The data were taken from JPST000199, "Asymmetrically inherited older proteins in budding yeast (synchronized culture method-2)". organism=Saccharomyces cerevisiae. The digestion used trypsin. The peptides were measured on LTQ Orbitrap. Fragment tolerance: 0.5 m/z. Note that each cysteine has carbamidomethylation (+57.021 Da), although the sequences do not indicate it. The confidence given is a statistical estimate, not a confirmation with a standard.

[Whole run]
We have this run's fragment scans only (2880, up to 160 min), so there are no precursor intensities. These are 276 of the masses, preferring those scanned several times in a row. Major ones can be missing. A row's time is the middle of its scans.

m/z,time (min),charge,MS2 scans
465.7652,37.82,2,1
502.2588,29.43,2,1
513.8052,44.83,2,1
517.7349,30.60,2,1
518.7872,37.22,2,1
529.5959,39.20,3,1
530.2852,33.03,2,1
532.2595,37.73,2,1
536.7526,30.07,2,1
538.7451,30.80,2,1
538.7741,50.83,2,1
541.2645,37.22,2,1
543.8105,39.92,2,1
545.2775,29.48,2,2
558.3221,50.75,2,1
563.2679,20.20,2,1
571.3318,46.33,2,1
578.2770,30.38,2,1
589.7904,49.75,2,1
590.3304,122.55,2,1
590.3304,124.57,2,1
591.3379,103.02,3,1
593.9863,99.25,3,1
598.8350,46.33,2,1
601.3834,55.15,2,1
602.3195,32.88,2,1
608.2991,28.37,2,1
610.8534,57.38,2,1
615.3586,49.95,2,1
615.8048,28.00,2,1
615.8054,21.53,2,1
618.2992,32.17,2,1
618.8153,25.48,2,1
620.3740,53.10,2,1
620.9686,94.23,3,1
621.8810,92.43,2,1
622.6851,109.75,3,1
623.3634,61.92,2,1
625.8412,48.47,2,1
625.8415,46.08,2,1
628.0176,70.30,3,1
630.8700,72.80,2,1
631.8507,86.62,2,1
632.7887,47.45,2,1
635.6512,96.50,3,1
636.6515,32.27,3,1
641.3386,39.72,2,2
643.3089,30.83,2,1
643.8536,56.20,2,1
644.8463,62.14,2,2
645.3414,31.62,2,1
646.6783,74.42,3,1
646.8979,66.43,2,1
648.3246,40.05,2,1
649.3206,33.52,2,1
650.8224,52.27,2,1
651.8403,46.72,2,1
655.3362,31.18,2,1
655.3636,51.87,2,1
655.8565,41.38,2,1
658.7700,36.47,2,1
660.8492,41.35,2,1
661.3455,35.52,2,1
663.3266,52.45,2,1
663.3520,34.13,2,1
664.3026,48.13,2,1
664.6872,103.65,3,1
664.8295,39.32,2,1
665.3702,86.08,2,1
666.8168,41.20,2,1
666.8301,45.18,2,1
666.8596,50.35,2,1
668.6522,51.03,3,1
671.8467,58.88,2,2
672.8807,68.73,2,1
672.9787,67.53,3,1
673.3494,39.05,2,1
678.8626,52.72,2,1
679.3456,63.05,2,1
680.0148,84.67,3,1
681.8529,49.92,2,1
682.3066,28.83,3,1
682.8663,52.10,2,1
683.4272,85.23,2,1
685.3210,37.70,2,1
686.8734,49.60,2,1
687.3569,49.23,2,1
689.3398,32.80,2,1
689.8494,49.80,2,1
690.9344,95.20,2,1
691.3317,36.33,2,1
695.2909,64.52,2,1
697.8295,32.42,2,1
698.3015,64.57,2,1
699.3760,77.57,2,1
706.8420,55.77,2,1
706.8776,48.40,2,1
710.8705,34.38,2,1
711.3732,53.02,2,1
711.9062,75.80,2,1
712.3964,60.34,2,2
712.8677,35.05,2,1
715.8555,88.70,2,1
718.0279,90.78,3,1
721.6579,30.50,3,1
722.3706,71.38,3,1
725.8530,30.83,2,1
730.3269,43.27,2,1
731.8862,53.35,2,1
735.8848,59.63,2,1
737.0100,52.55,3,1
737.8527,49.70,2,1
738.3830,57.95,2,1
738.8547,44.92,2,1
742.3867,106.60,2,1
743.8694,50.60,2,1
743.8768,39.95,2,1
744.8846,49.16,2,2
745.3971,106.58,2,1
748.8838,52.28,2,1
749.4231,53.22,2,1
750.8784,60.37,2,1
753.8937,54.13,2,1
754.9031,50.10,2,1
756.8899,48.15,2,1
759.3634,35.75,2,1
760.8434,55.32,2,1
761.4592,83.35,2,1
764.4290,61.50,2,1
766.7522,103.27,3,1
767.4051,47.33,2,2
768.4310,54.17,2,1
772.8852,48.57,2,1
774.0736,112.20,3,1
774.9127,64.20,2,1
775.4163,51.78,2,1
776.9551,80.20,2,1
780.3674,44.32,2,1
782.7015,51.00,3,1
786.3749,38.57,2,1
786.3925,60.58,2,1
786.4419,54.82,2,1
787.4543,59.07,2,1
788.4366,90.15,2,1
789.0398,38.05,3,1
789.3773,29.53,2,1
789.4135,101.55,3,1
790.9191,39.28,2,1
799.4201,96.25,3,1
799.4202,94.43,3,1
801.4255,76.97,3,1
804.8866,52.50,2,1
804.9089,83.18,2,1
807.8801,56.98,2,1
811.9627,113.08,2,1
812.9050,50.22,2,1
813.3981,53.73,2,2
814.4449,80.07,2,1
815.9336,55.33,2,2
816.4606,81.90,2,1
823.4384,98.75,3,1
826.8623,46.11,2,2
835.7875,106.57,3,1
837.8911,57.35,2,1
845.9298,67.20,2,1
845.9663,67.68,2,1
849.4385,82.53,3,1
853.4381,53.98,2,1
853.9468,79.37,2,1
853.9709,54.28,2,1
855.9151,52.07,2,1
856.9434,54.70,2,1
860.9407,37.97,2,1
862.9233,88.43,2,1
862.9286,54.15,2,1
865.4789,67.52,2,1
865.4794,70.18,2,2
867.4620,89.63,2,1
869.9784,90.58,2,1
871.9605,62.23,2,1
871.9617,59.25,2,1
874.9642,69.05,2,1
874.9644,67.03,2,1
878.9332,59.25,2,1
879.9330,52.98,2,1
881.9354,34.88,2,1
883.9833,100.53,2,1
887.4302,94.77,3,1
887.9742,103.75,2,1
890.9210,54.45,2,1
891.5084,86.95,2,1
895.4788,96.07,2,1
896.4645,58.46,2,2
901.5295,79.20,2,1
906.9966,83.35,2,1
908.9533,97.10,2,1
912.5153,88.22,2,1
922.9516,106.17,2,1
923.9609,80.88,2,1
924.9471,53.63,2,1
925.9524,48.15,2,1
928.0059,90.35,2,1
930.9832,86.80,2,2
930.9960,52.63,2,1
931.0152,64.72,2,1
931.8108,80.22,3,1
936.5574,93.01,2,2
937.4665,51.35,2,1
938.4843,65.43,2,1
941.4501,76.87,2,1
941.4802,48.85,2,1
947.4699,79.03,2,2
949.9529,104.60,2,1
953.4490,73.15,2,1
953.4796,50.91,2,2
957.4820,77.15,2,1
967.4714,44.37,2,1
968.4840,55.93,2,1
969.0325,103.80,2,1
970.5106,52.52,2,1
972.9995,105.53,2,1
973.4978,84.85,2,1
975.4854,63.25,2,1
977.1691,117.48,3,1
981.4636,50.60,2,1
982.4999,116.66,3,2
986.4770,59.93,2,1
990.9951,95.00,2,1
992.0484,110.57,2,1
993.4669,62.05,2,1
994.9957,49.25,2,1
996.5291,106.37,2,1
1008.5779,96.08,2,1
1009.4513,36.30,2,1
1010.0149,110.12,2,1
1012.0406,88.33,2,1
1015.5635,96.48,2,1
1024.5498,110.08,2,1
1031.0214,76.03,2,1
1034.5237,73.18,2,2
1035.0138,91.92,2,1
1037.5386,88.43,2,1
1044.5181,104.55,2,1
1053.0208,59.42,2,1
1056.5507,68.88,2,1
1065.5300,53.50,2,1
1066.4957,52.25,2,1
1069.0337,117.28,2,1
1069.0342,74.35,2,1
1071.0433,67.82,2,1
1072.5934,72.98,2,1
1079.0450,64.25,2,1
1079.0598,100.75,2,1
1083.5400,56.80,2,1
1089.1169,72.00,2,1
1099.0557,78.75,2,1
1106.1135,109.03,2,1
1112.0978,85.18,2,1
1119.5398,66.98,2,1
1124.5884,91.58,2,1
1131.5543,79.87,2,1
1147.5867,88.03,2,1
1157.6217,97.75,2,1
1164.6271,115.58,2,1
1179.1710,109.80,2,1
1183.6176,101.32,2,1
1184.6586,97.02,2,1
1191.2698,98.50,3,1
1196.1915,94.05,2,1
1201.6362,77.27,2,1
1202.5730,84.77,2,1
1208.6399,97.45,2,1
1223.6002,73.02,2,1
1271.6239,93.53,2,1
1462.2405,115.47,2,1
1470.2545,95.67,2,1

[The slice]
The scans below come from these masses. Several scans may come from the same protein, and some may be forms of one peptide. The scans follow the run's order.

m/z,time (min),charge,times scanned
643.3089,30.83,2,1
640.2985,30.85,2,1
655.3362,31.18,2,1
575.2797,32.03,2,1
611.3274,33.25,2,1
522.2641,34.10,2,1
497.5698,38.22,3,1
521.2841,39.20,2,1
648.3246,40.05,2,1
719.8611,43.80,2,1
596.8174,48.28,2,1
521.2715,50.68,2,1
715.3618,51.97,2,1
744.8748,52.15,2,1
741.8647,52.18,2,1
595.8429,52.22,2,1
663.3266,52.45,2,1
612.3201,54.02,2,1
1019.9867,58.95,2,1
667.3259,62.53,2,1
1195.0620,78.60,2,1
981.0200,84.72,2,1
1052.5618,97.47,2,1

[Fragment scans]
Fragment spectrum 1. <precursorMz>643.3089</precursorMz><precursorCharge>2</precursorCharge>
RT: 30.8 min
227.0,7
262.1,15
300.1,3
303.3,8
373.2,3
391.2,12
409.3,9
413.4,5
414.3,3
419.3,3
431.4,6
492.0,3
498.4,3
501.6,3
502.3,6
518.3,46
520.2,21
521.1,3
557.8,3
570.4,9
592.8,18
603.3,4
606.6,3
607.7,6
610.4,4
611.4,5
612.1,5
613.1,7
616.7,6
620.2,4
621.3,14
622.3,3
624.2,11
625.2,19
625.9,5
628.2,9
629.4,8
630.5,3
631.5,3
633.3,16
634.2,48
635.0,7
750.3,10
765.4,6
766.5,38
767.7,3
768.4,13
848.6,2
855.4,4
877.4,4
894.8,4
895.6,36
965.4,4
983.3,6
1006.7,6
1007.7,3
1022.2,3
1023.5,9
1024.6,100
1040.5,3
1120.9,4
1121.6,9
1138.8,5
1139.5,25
Candidates, best first:
  TCEELESQGVK(+6) (0.99)
Protein: Glyoxalase I (GLO1, P50107)
Marked peaks:
| m/z | ion |
|---|---|
| 1024.6 | y9 |
| 634.2 | precursor-H2O++ |
| 766.5 | y7 |
| 895.6 | y8 |
| 520.2 | b4 |
| 592.8 | y10++ |
| 633.3 | b5 |
| 262.1 | b2 |
| 391.2 | b3 |
| 502.3 | b4-H2O |
| 877.4 | y8-H2O |
| 521.1 | b4 iso1 |
| 419.3 | y4-H2O |
| 373.2 | b3-H2O |

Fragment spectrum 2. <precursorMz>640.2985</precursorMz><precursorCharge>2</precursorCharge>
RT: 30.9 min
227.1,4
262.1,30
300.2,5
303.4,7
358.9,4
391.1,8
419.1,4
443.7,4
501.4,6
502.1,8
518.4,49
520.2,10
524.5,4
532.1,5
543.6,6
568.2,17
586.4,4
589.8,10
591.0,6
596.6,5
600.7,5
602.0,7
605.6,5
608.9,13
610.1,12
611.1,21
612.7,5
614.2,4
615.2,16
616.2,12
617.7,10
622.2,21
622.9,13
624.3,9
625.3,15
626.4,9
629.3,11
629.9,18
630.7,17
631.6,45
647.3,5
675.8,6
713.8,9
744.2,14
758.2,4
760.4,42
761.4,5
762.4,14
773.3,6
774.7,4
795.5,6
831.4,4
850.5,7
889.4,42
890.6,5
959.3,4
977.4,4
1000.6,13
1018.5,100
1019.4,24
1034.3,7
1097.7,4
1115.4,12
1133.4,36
Compared with scan 1, this peptide measures about 6.02 Da lighter. Shared peaks include scan 1's b2, b3 and b4. Shifted by that mass, divided by the ion's charge: scan 1's y7 to 760.4, y8 to 889.4, y9 to 1018.5, y10++ to 589.8.
Candidates, best first:
  TCEELESQGVK (0.99)
Protein: Glyoxalase I (GLO1, P50107)
Marked peaks:
| m/z | ion |
|---|---|
| 1018.5 | y9 |
| 518.4 | y5 |
| 631.6 | precursor-H2O++ |
| 760.4 | y7 |
| 889.4 | y8 |
| 1133.4 | b10 |
| 262.1 | b2 |
| 1019.4 | y9 iso1 |
| 615.2 | b5-H2O |
| 744.2 | b6-H2O |
| 762.4 | b6 |
| 1000.6 | y9-H2O |
| 1115.4 | b10-H2O |
| 629.3 | y6-H2O |
| 589.8 | y10++ |
| 520.2 | b4 |
| 502.1 | b4-H2O |
| 391.1 | b3 |
| 1034.3 | b9 |
| 303.4 | y3 |
| 647.3 | y6 |
| 761.4 | y7 iso1 |
| 890.6 | y8 iso1 |
| 959.3 | b8-H2O |
| 977.4 | b8 |
| 831.4 | b7-H2O |

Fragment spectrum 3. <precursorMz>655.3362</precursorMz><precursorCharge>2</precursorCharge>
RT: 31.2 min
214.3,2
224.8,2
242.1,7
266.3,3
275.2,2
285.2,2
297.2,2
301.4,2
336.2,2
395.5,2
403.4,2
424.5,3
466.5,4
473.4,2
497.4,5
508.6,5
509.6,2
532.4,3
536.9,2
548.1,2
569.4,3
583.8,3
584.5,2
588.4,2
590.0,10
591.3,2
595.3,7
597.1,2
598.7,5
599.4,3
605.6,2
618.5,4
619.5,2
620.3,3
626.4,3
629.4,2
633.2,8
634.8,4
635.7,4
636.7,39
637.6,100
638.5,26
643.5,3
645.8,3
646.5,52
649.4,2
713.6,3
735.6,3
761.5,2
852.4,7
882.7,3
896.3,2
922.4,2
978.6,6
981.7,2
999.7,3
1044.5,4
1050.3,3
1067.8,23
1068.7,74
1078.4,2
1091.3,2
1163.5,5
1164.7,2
Candidates, best first:
  IQSEQEEAELK(+6) (0.99)
Protein: Mannosyltransferase KTR6 (KTR6, P54070)
Marked peaks:
| m/z | ion |
|---|---|
| 1068.7 | y9 |
| 646.5 | precursor-H2O++ |
| 590.0 | y10-H2O++ |
| 595.3 | y5 |
| 852.4 | y7 |
| 242.1 | b2 |
| 1044.5 | b9 |
| 266.3 | y2 |

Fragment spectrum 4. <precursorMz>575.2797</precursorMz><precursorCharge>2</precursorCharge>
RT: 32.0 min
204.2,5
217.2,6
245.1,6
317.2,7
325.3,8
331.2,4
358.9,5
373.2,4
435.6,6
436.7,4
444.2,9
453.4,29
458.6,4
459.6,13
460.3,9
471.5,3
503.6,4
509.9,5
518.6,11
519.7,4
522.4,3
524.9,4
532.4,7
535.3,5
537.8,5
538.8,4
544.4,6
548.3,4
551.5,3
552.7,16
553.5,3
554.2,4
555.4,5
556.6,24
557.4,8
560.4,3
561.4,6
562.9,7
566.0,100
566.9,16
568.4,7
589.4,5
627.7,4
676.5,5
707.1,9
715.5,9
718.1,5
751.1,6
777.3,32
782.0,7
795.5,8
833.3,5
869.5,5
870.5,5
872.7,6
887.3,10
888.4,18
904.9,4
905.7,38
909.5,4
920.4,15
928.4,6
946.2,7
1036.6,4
Candidates, best first:
  IMQTDEDIGK (0.99)
Protein: Negative cofactor 2 complex subunit alpha (BUR6, P40096)
Marked peaks:
| m/z | ion |
|---|---|
| 566.0 | precursor-H2O++ |
| 905.7 | y8 |
| 777.3 | y7 |
| 453.4 | y8++ |
| 888.4 | y8-NH3 |
| 518.6 | y9++ |
| 887.3 | y8-H2O |
| 444.2 | y8-H2O++ |
| 317.2 | y3 |
| 245.1 | b2 |
| 928.4 | b8-H2O |
| 217.2 | a2 |
| 833.3 | b7 |
| 204.2 | y2 |
| 589.4 | b5 |
| 1036.6 | y9 |
| 373.2 | b3 |

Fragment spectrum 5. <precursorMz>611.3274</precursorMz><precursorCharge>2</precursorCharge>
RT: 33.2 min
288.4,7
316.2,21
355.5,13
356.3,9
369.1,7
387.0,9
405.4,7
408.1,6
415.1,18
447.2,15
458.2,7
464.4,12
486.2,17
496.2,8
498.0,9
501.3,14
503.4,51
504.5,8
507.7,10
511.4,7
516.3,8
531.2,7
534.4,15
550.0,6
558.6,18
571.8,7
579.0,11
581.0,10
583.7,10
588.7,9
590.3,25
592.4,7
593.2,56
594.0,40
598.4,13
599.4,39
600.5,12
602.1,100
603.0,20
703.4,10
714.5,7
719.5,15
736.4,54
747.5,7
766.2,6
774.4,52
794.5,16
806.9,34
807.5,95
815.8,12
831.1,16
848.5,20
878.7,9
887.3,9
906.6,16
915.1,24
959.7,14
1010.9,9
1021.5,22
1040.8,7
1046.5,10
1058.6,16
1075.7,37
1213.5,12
Candidates, best first:
  AEDVALNEQVK(+6) (0.98)
Protein: Probable 26S proteasome regulatory subunit p28 (NAS6, P50086)
Marked peaks:
| m/z | ion |
|---|---|
| 602.1 | precursor-H2O++ |
| 807.5 | y7 |
| 736.4 | y6 |
| 599.4 | b6 |
| 1021.5 | y9 |
| 316.2 | b3 |
| 415.1 | b4 |
| 486.2 | b5 |
| 906.6 | y8 |
| 719.5 | y6-NH3 |
| 600.5 | b6 iso1 |
| 369.1 | y6++ |
| 458.2 | a5 |
| 511.4 | y9++ |

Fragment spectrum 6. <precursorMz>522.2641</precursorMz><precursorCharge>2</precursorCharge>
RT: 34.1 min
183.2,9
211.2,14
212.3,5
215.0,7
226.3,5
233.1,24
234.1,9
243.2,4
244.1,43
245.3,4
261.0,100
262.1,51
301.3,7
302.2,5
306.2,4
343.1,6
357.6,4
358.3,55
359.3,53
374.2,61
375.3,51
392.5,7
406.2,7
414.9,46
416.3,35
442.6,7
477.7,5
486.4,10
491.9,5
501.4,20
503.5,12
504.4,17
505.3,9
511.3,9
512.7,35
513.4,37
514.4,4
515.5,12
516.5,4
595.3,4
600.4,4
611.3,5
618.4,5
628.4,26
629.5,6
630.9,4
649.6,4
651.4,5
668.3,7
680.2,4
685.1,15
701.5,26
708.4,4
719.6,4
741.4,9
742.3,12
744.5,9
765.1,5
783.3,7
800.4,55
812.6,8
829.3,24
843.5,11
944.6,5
Candidates, best first:
  VDQWVGDPK (0.99)
Protein: Choline kinase (CKI1, P20485)
Marked peaks:
| m/z | ion |
|---|---|
| 800.4 | b7 |
| 244.1 | y2 |
| 513.4 | precursor-H2O++ |
| 416.3 | y4 |
| 701.5 | y6 |
| 628.4 | b5 |
| 829.3 | y7 |
| 515.5 | y5 |
| 511.3 | b4-H2O |
| 215.0 | b2 |
| 783.3 | b7-NH3 |
| 668.3 | b6-NH3 |
| 343.1 | b3 |
| 629.5 | b5 iso1 |
| 944.6 | y8 |
| 226.3 | y2-H2O |
| 611.3 | b5-NH3 |
| 600.4 | a5 |
| 516.5 | y5 iso1 |

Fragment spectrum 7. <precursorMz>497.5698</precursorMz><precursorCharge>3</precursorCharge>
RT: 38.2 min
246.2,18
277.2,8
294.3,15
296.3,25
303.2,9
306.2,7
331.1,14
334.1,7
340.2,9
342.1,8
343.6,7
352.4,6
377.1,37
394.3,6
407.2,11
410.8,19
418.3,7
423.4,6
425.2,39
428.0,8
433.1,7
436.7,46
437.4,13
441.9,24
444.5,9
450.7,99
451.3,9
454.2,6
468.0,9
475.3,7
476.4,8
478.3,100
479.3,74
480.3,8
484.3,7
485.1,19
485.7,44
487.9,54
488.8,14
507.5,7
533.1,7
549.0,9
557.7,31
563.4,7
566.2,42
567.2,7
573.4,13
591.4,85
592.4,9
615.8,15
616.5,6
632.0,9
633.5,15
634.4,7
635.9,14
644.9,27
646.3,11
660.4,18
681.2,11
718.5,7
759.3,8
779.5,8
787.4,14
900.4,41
Candidates, best first:
  DSDGHQFIITSDR (0.90)
Protein: tRNA (guanine-N(7)-)-methyltransferase non-catalytic subunit TRM82 (TRM82, Q03774)
Marked peaks:
| m/z | ion |
|---|---|
| 478.3 | y4 |
| 450.7 | b8++ |
| 591.4 | y5 |
| 900.4 | b8 |
| 377.1 | y3 |
| 557.7 | b10++ |
| 644.9 | y11++ |
| 296.3 | y5++ |
| 441.9 | b8-H2O++ |
| 635.9 | y11-H2O++ |
| 787.4 | b7 |
| 573.4 | y5-H2O |
| 592.4 | y5 iso1 |
| 549.0 | b10-H2O++ |
| 507.5 | b9++ |
| 394.3 | b7++ |

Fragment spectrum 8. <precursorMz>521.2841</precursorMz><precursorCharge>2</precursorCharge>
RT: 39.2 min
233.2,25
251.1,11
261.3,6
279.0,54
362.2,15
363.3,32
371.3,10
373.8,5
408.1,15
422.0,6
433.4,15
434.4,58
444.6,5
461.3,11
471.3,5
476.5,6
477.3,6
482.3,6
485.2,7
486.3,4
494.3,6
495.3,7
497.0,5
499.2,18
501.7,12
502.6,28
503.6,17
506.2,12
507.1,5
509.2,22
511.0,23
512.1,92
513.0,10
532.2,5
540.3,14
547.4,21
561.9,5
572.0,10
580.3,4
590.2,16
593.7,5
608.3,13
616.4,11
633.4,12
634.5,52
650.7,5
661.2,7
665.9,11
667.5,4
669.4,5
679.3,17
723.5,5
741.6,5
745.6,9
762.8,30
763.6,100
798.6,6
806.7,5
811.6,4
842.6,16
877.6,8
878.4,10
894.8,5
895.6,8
Candidates, best first:
  YDESIAPLK(+6) (0.99)
Protein: Protein SEY1 (SEY1, Q99287)
Marked peaks:
| m/z | ion |
|---|---|
| 763.6 | y7 |
| 512.1 | precursor-H2O++ |
| 434.4 | y4 |
| 279.0 | b2 |
| 634.5 | y6 |
| 363.3 | y3 |
| 547.4 | y5 |
| 679.3 | b6 |
| 590.2 | b5-H2O |
| 408.1 | b3 |
| 608.3 | b5 |
| 251.1 | a2 |
| 616.4 | y6-H2O |
| 878.4 | y8 |
| 495.3 | b4 |
| 477.3 | b4-H2O |
| 580.3 | a5 |

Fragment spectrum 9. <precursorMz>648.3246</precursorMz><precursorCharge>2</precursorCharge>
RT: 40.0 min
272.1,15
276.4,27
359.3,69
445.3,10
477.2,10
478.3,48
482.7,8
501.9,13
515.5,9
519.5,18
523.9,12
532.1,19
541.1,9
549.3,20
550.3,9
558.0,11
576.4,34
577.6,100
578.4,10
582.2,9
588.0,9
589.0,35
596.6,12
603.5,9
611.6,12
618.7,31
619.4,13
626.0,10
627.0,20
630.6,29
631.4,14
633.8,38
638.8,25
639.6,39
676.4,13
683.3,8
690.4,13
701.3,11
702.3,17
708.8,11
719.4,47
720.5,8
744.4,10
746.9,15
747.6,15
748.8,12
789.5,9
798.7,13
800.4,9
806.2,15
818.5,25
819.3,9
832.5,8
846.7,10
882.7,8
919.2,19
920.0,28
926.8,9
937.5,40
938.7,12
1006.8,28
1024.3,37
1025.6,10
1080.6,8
Candidates, best first:
  SGECDGIVLSPR(+6) (0.70)
Protein: Nucleoporin NUP157 (NUP157, P40064), if the peptide is right
Marked peaks:
| m/z | ion |
|---|---|
| 577.6 | y5 |
| 478.3 | y4 |
| 719.4 | b7 |
| 639.6 | precursor-H2O++ |
| 576.4 | y10++ |
| 818.5 | b8 |
| 549.3 | b5 |
| 747.6 | y7 |
| 690.4 | y6 |
| 701.3 | b7-H2O |
| 578.4 | y5 iso1 |
| 550.3 | b5 iso1 |
| 800.4 | b8-H2O |
| 720.5 | b7 iso1 |

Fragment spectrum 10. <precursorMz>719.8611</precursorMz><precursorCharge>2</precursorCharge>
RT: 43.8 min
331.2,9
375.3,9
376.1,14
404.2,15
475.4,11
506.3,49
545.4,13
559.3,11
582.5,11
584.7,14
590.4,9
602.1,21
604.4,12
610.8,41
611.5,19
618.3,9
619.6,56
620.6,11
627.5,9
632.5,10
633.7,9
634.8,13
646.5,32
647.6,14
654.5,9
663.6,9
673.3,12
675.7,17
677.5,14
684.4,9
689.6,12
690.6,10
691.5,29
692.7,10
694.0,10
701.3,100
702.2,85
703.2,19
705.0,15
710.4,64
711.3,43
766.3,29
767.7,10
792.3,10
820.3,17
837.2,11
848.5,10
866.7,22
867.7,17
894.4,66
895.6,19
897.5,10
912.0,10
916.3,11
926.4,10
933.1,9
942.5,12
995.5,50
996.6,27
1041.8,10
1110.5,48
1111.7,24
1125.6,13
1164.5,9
Candidates, best first:
  ISQDTGAFIEETK (0.99)
Protein: Conserved oligomeric Golgi complex subunit 3 (COG3, P40094)
Marked peaks:
| m/z | ion |
|---|---|
| 894.4 | y8 |
| 710.4 | precursor-H2O++ |
| 619.6 | y11++ or y5 |
| 995.5 | y9 |
| 506.3 | y4 |
| 1110.5 | y10 |
| 766.3 | y6 |
| 996.6 | y9 iso1 |
| 1111.7 | y10 iso1 |
| 895.6 | y8 iso1 |
| 820.3 | b8 |
| 545.4 | b5 |
| 673.3 | b7 |
| 916.3 | b9-NH3 |

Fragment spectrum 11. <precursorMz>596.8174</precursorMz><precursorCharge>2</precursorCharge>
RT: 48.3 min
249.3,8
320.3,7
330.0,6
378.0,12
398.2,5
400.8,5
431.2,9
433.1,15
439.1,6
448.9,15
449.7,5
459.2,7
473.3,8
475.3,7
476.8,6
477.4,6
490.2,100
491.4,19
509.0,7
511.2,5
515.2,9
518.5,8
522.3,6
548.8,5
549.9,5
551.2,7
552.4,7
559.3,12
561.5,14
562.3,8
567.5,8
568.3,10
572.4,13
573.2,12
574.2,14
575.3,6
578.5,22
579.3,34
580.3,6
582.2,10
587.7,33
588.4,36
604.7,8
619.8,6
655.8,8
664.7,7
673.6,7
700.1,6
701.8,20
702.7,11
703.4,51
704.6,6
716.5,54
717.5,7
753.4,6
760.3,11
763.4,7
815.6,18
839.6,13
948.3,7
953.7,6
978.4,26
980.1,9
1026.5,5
Candidates, best first:
  VDYVIIGGNDK (0.99)
Protein: DNA polymerase delta catalytic subunit (POL3, P15436)
Marked peaks:
| m/z | ion |
|---|---|
| 490.2 | y5 |
| 716.5 | y7 |
| 703.4 | b6 |
| 587.7 | precursor-H2O++ |
| 978.4 | y9 |
| 491.4 | y5 iso1 |
| 815.6 | y8 |
| 433.1 | y4 |
| 572.4 | b5-H2O |
| 378.0 | b3 |
| 760.3 | b7 |
| 459.2 | b4-H2O |
| 717.5 | y7 iso1 |

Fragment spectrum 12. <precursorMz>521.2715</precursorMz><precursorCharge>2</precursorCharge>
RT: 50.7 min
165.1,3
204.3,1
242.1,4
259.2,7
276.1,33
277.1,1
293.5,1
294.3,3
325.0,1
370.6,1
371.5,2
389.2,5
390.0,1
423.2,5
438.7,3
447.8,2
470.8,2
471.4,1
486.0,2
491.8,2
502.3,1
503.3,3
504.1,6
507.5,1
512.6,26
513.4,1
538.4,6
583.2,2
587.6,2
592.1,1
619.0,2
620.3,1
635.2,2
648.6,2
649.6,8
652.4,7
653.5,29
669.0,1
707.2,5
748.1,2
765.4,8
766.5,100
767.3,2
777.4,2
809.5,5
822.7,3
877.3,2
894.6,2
Candidates, best first:
  FQIDDELR(+6) (0.99)
Protein: Elongator complex protein 2 (ELP2, P42935)
Marked peaks:
| m/z | ion |
|---|---|
| 766.5 | y6 |
| 276.1 | b2 |
| 653.5 | y5 |
| 512.6 | precursor-H2O++ |
| 259.2 | b2-NH3 |
| 504.1 | b4 |
| 538.4 | y4 |
| 389.2 | b3 |
| 423.2 | y3 |
| 294.3 | y2 |
| 877.3 | y7-NH3 |
| 447.8 | y7++ |
| 767.3 | y6 iso1 |

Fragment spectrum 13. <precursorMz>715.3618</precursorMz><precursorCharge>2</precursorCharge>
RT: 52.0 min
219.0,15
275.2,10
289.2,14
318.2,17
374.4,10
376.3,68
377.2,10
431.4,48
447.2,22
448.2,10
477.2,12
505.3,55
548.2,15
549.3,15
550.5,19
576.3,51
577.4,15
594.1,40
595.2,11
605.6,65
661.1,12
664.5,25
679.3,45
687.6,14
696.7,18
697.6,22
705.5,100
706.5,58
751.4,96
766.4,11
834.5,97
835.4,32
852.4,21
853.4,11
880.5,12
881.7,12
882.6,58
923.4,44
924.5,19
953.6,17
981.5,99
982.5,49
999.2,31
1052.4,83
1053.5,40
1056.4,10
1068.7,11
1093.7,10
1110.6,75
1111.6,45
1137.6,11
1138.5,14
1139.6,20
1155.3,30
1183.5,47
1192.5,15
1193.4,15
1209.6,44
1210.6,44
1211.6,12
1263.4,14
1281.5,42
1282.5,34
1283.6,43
Candidates, best first:
  VFDDAMSNLGVQK(+6) (0.99)
Protein: Thiosulfate sulfurtransferase TUM1 (TUM1, Q08686)
Marked peaks:
| m/z | ion |
|---|---|
| 751.4 | y7 |
| 376.3 | y7++ |
| 882.6 | y8 |
| 1183.5 | y11 |
| 679.3 | b6 |
| 664.5 | y6 |
| 852.4 | a8 |
| 550.5 | y5 |
| 953.6 | y9 |
| 548.2 | b5 |
| 219.0 | a2 |
| 477.2 | b4 |
| 661.1 | b6-H2O |
| 880.5 | b8 |
| 766.4 | b7 |
| 1068.7 | y10 |

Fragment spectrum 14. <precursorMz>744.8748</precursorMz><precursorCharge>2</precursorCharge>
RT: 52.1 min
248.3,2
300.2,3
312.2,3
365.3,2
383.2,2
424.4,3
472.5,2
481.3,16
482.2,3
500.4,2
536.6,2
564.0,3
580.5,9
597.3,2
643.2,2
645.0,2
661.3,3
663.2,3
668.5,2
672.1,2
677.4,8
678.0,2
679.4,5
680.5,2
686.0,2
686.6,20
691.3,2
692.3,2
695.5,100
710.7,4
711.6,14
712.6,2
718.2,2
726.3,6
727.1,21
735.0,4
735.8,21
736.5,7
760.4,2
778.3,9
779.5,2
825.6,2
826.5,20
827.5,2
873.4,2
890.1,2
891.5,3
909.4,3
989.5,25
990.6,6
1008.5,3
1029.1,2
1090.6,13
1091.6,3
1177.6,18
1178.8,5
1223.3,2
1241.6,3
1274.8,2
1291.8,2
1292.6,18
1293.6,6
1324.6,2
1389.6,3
Candidates, best first:
  VPDSTYDMVGGLTK(+6) (0.99)
Protein: 26S proteasome regulatory subunit 8 homolog (RPT6, Q01939)
Marked peaks:
| m/z | ion |
|---|---|
| 695.5 | y13++ |
| 989.5 | y9 |
| 735.8 | precursor-H2O++ |
| 826.5 | y8 |
| 686.6 | y13-H2O++ |
| 1292.6 | y12 |
| 1177.6 | y11 |
| 481.3 | y5 |
| 711.6 | y7 |
| 1090.6 | y10 |
| 580.5 | y6 |
| 778.3 | b7 |
| 1293.6 | y12 iso1 |
| 1178.8 | y11 iso1 |
| 424.4 | y4 |
| 909.4 | b8 |
| 663.2 | b6 |
| 1008.5 | b9 |
| 1389.6 | y13 |
| 312.2 | b3 |
| 1091.6 | y10 iso1 |
| 712.6 | y7 iso1 |
| 827.5 | y8 iso1 |
| 779.5 | b7 iso1 |
| 760.4 | b7-H2O |

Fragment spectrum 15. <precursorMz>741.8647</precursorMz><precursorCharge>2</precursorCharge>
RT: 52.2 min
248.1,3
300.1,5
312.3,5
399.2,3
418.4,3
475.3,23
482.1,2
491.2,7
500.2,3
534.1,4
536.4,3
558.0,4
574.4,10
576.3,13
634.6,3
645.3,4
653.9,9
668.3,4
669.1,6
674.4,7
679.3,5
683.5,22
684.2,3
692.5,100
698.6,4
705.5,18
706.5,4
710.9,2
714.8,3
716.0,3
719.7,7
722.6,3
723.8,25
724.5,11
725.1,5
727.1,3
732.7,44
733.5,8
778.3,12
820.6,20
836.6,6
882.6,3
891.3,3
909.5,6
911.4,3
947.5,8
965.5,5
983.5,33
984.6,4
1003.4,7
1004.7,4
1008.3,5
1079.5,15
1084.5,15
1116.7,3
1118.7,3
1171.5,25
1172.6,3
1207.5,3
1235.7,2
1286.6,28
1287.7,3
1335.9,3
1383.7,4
Relative to scan 14, the neutral mass is about 6.02 Da lighter. The peaks in common include scan 14's b3, b7, b8 and b9. Shifted by that mass: scan 14's y4 to 418.4, y5 to 475.3, y6 to 574.4, y7 to 705.5, y8 to 820.6.
Candidates, best first:
  VPDSTYDMVGGLTK (0.99)
Protein: 26S proteasome regulatory subunit 8 homolog (RPT6, Q01939)
Marked peaks:
| m/z | ion |
|---|---|
| 692.5 | y13++ |
| 732.7 | precursor-H2O++ |
| 983.5 | y9 |
| 1286.6 | y12 |
| 1171.5 | y11 |
| 475.3 | y5 |
| 683.5 | y13-H2O++ |
| 820.6 | y8 |
| 705.5 | y7 |
| 1084.5 | y10 |
| 778.3 | b7 |
| 574.4 | y6 |
| 909.5 | b8 |
| 312.3 | b3 |
| 1008.3 | b9 |
| 965.5 | y9-H2O |
| 1383.7 | y13 |
| 645.3 | b6-H2O |
| 706.5 | y7 iso1 |
| 984.6 | y9 iso1 |
| 1287.7 | y12 iso1 |
| 418.4 | y4 |
| 891.3 | b8-H2O |
| 500.2 | b5 |
| 399.2 | b4 |
| 1172.6 | y11 iso1 |
| 248.1 | y2 |
| 1235.7 | b12 |

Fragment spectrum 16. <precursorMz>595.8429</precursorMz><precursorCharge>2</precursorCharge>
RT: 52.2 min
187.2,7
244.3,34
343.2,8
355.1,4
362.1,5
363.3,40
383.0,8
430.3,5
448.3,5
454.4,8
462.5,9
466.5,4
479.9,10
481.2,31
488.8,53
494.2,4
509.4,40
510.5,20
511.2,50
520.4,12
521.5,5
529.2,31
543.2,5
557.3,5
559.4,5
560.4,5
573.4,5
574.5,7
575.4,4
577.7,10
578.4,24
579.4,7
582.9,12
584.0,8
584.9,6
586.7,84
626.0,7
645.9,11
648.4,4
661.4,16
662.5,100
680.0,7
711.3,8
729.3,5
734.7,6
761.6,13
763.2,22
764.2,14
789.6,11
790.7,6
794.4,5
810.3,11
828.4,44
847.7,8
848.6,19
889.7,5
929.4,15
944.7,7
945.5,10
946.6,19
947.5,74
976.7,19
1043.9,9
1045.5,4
Candidates, best first:
  DVQSVAEVLPK(+6) (0.98)
Protein: Tryptophan synthase (TRP5, P00931)
Marked peaks:
| m/z | ion |
|---|---|
| 662.5 | y6 |
| 586.7 | precursor-H2O++ |
| 488.8 | y9++ |
| 828.4 | b8 |
| 363.3 | y3 |
| 529.2 | b5 |
| 976.7 | y9 |
| 848.6 | y8 |
| 761.6 | y7 |
| 479.9 | y9-H2O++ |
| 462.5 | y4 |
| 711.3 | b7-H2O |
| 343.2 | b3 |
| 187.2 | a2 |
| 574.5 | y5-NH3 |
| 430.3 | b4 |
| 729.3 | b7 |
| 573.4 | y5-H2O |

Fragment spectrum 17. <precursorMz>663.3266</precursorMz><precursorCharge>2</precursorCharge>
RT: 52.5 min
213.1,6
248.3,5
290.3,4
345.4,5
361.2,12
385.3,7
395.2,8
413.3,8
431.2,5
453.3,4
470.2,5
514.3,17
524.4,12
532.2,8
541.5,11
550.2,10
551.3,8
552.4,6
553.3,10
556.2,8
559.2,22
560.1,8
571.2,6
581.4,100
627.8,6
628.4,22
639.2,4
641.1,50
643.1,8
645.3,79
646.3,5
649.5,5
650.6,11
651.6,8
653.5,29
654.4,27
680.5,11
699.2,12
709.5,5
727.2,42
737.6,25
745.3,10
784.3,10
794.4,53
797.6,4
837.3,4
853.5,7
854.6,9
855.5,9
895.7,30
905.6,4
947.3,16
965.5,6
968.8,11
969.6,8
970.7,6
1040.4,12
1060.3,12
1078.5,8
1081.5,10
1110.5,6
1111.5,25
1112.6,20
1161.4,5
Candidates, best first:
  EDWTGGVGYITK (0.99)
Protein: NADH-cytochrome b5 reductase 1 (CBR1, P38626)
Marked peaks:
| m/z | ion |
|---|---|
| 581.4 | y5 |
| 794.4 | y8 |
| 895.7 | y9 |
| 737.6 | y7 |
| 628.4 | b6-H2O |
| 514.3 | b4-H2O |
| 947.3 | b9-H2O |
| 524.4 | y4 |
| 361.2 | y3 |
| 541.5 | y10++ |
| 680.5 | y6 |
| 784.3 | b8-H2O |
| 745.3 | b7 |
| 1081.5 | y10 |
| 413.3 | b3-H2O |
| 1078.5 | b10 |
| 532.2 | b4 |
| 571.2 | b5-H2O |
| 965.5 | b9 |
| 248.3 | y2 |
| 431.2 | b3 |

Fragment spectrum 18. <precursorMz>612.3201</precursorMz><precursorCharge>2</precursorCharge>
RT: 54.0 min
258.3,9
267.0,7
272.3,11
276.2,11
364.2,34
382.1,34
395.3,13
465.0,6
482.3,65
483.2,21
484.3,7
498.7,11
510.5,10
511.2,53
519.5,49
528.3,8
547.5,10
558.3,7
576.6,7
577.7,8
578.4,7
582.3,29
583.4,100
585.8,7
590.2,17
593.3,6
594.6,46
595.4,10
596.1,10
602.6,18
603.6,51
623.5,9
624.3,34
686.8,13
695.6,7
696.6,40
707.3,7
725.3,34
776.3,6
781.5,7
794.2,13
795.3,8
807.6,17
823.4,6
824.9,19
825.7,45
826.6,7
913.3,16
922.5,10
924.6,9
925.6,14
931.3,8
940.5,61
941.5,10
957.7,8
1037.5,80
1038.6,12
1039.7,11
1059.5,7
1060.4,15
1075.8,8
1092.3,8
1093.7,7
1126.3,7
Candidates, best first:
  WPDEITSLEK(+6) (0.99)
Protein: U3 small nucleolar RNA-associated protein 22 (UTP22, P53254)
Marked peaks:
| m/z | ion |
|---|---|
| 583.4 | y5 |
| 1037.5 | y9 |
| 482.3 | y4 |
| 940.5 | y8 |
| 603.6 | precursor-H2O++ |
| 519.5 | y9++ |
| 825.7 | y7 |
| 696.6 | y6 |
| 483.2 | y4 iso1 |
| 807.6 | y7-H2O |
| 395.3 | y3 |
| 1038.6 | y9 iso1 |
| 922.5 | y8-H2O |
| 941.5 | y8 iso1 |
| 924.6 | b8-H2O |
| 528.3 | b4 |
| 826.6 | y7 iso1 |

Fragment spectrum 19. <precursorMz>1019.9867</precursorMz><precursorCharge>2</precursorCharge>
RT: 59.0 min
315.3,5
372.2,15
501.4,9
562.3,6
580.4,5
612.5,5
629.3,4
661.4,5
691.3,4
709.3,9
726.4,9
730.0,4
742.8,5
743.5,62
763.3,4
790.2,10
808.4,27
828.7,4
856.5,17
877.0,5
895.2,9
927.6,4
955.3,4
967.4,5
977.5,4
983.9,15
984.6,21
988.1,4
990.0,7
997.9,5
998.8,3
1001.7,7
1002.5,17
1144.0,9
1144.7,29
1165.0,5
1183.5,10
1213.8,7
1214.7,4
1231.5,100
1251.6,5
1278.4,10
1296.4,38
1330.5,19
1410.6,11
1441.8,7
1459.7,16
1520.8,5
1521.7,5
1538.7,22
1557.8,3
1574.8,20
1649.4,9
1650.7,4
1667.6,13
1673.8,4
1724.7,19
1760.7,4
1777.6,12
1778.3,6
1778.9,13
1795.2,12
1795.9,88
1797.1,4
Candidates, best first:
  FFAVDEVSCQINQEGAPK (0.99)
Protein: General negative regulator of transcription subunit 1 (CDC39, P25655)
Marked peaks:
| m/z | ion |
|---|---|
| 1231.5 | y11 |
| 1795.9 | b16 |
| 743.5 | y7 |
| 1296.4 | b11 |
| 1144.7 | y10 |
| 808.4 | b7 |
| 1538.7 | b13 |
| 984.6 | y9 |
| 1574.8 | y14 |
| 1724.7 | b15 |
| 1330.5 | y12 |
| 856.5 | y8 |
| 1459.7 | y13 |
| 372.2 | y4 |
| 1778.9 | b16-NH3 |
| 1667.6 | b14 |
| 1777.6 | b16-H2O |
| 1410.6 | b12 |
| 1278.4 | b11-H2O |
| 1183.5 | b10 |
| 790.2 | b7-H2O |
| 726.4 | y7-NH3 |
| 501.4 | y5 |
| 895.2 | b8 |
| 709.3 | b6 |
| 1441.8 | y13-H2O |
| 562.3 | b5-H2O |
| 967.4 | y9-NH3 |
| 1520.8 | b13-H2O |
| 315.3 | y3 |
| 580.4 | b5 |
| 629.3 | y6 |
| 1673.8 | y15 |
| 691.3 | b6-H2O |
| 1557.8 | y14-NH3 |

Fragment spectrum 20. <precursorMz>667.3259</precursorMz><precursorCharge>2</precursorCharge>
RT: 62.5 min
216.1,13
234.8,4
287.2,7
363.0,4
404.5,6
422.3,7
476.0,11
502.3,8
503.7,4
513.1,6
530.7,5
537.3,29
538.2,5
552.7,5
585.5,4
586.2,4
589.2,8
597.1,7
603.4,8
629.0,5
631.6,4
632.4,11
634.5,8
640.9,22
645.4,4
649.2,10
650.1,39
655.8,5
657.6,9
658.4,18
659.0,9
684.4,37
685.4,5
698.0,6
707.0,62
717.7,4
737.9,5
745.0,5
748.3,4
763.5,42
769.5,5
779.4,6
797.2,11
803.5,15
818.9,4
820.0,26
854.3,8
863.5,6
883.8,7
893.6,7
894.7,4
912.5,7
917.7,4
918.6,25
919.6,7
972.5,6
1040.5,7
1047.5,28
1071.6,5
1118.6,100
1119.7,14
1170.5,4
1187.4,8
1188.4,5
Candidates, best first: no confident match

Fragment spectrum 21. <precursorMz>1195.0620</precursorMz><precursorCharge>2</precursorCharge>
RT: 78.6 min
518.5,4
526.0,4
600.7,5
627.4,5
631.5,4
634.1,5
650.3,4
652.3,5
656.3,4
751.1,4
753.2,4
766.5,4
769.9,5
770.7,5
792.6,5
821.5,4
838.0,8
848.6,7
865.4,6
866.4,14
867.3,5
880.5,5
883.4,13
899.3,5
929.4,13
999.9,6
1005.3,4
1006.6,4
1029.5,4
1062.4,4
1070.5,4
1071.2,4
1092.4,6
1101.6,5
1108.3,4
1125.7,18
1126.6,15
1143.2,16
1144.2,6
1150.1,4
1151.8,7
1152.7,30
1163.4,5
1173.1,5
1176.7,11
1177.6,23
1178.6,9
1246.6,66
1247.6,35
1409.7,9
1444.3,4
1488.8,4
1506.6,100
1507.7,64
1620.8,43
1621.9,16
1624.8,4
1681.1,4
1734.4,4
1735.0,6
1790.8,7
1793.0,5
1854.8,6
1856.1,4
Candidates, best first:
  YLDTYLNPYPGYYFTGDGAAK (0.99)
Protein: Acetyl-coenzyme A synthetase 1 (ACS1, Q01574)
Marked peaks:
| m/z | ion |
|---|---|
| 1506.6 | y14 |
| 1246.6 | y12 |
| 1507.7 | y14 iso1 |
| 1620.8 | y15 |
| 1247.6 | y12 iso1 |
| 1621.9 | y15 iso1 |
| 866.4 | b7-NH3 |
| 883.4 | b7 |
| 929.4 | y9 |
| 1409.7 | y13 |
| 865.4 | b7-H2O |
| 1092.4 | y10 |
| 1854.8 | b15-NH3 |
| 867.3 | b7-NH3 iso1 |
| 1488.8 | y14-H2O |
| 656.3 | b5 |

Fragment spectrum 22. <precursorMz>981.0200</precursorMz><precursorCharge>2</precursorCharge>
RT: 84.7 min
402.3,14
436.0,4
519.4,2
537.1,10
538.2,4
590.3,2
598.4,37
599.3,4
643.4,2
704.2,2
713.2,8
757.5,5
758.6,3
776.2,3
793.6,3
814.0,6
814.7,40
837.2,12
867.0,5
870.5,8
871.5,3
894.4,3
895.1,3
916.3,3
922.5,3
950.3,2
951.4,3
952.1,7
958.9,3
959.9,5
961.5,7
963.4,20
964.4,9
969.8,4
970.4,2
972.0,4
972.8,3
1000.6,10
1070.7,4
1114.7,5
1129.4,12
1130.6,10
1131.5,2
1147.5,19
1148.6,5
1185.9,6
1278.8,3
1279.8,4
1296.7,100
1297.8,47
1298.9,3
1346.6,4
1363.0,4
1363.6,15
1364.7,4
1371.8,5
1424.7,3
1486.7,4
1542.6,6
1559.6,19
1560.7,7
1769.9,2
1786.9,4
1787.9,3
Candidates, best first:
  (ac)-MDFTKPETVLNLQNIR (0.99)
Protein: Chorismate mutase (ARO7, P32178)
Marked peaks:
| m/z | ion |
|---|---|
| 1296.7 | y11 |
| 1297.8 | y11 iso1 |
| 1559.6 | b13 |
| 402.3 | y3 |
| 837.2 | y14++ |
| 537.1 | b4 |
| 713.2 | y12++ |
| 870.5 | y7 |
| 1560.7 | b13 iso1 |
| 1542.6 | b13-NH3 |
| 757.5 | y6 |
| 972.0 | precursor-H2O++ |
| 1786.9 | b15 |
| 1070.7 | y9 |
| 436.0 | b3 |
| 538.2 | b4 iso1 |
| 969.8 | y8 |
| 871.5 | y7 iso1 |
| 1278.8 | y11-H2O |
| 1424.7 | y12 |
| 758.6 | y6 iso1 |
| 643.4 | y5 |

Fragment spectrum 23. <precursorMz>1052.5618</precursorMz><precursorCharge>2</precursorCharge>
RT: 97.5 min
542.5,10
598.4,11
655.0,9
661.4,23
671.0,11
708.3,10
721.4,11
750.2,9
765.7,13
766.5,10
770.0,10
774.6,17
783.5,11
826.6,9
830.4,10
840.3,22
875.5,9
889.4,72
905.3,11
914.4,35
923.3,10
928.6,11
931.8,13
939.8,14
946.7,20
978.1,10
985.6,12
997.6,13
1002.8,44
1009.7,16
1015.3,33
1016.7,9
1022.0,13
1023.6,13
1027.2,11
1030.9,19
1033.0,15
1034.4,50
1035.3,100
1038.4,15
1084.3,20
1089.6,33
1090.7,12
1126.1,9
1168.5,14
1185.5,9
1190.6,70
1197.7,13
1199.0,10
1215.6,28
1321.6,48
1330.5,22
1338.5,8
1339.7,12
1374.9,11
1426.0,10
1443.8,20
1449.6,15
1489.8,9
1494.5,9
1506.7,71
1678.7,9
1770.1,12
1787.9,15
Candidates, best first:
  IEELLGQMTSLDICALGIK (0.99)
Protein: Reduced viability upon starvation protein 161 (RVS161, P25343)
Marked peaks:
| m/z | ion |
|---|---|
| 889.4 | y8 |
| 1506.7 | y14 |
| 1190.6 | y11 |
| 1321.6 | y12 |
| 1002.8 | y9 |
| 914.4 | b8 |
| 1089.6 | y10 |
| 1015.3 | b9 |
| 1215.6 | b11 |
| 661.4 | y6 |
| 1330.5 | b12 |
| 1443.8 | b13 |
| 774.6 | y7 |
| 1787.9 | b16 |
| 1449.6 | y13 |
| 997.6 | b9-H2O |
| 985.6 | y9-NH3 |
| 1090.7 | y10 iso1 |
| 598.4 | b5 |
| 783.5 | b7 |

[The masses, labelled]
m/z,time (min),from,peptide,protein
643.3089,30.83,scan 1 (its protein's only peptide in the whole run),TCEELESQGVK(+6),GLO1 (rests on one peptide)
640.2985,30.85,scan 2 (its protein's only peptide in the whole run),TCEELESQGVK,GLO1 (rests on one peptide)
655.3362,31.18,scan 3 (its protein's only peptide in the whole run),IQSEQEEAELK(+6),KTR6 (rests on one peptide)
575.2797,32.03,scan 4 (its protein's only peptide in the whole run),IMQTDEDIGK,BUR6 (rests on one peptide)
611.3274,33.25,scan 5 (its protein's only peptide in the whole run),AEDVALNEQVK(+6),NAS6 (rests on one peptide)
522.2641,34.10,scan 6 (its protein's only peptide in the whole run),VDQWVGDPK,CKI1 (rests on one peptide)
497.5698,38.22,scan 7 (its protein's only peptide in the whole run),DSDGHQFIITSDR,TRM82 (rests on one peptide)
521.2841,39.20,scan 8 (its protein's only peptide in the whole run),YDESIAPLK(+6),SEY1 (rests on one peptide)
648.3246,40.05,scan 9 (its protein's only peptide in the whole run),SGECDGIVLSPR(+6) (uncertain),"NUP157, if the peptide is right (rests on one peptide)"
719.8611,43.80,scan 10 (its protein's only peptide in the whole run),ISQDTGAFIEETK,COG3 (rests on one peptide)
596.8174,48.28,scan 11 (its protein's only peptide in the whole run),VDYVIIGGNDK,POL3 (rests on one peptide)
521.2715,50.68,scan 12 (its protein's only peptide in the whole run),FQIDDELR(+6),ELP2 (rests on one peptide)
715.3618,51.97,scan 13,VFDDAMSNLGVQK(+6),TUM1
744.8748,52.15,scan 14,VPDSTYDMVGGLTK(+6),RPT6
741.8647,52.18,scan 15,VPDSTYDMVGGLTK,RPT6
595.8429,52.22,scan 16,DVQSVAEVLPK(+6),TRP5
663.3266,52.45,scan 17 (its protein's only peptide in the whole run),EDWTGGVGYITK,CBR1 (rests on one peptide)
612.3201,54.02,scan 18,WPDEITSLEK(+6),UTP22
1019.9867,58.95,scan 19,FFAVDEVSCQINQEGAPK,CDC39
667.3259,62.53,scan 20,unknown,-
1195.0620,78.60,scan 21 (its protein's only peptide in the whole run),YLDTYLNPYPGYYFTGDGAAK,ACS1 (rests on one peptide)
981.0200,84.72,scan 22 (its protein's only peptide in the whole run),(ac)-MDFTKPETVLNLQNIR,ARO7 (rests on one peptide)
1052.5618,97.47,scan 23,IEELLGQMTSLDICALGIK,RVS161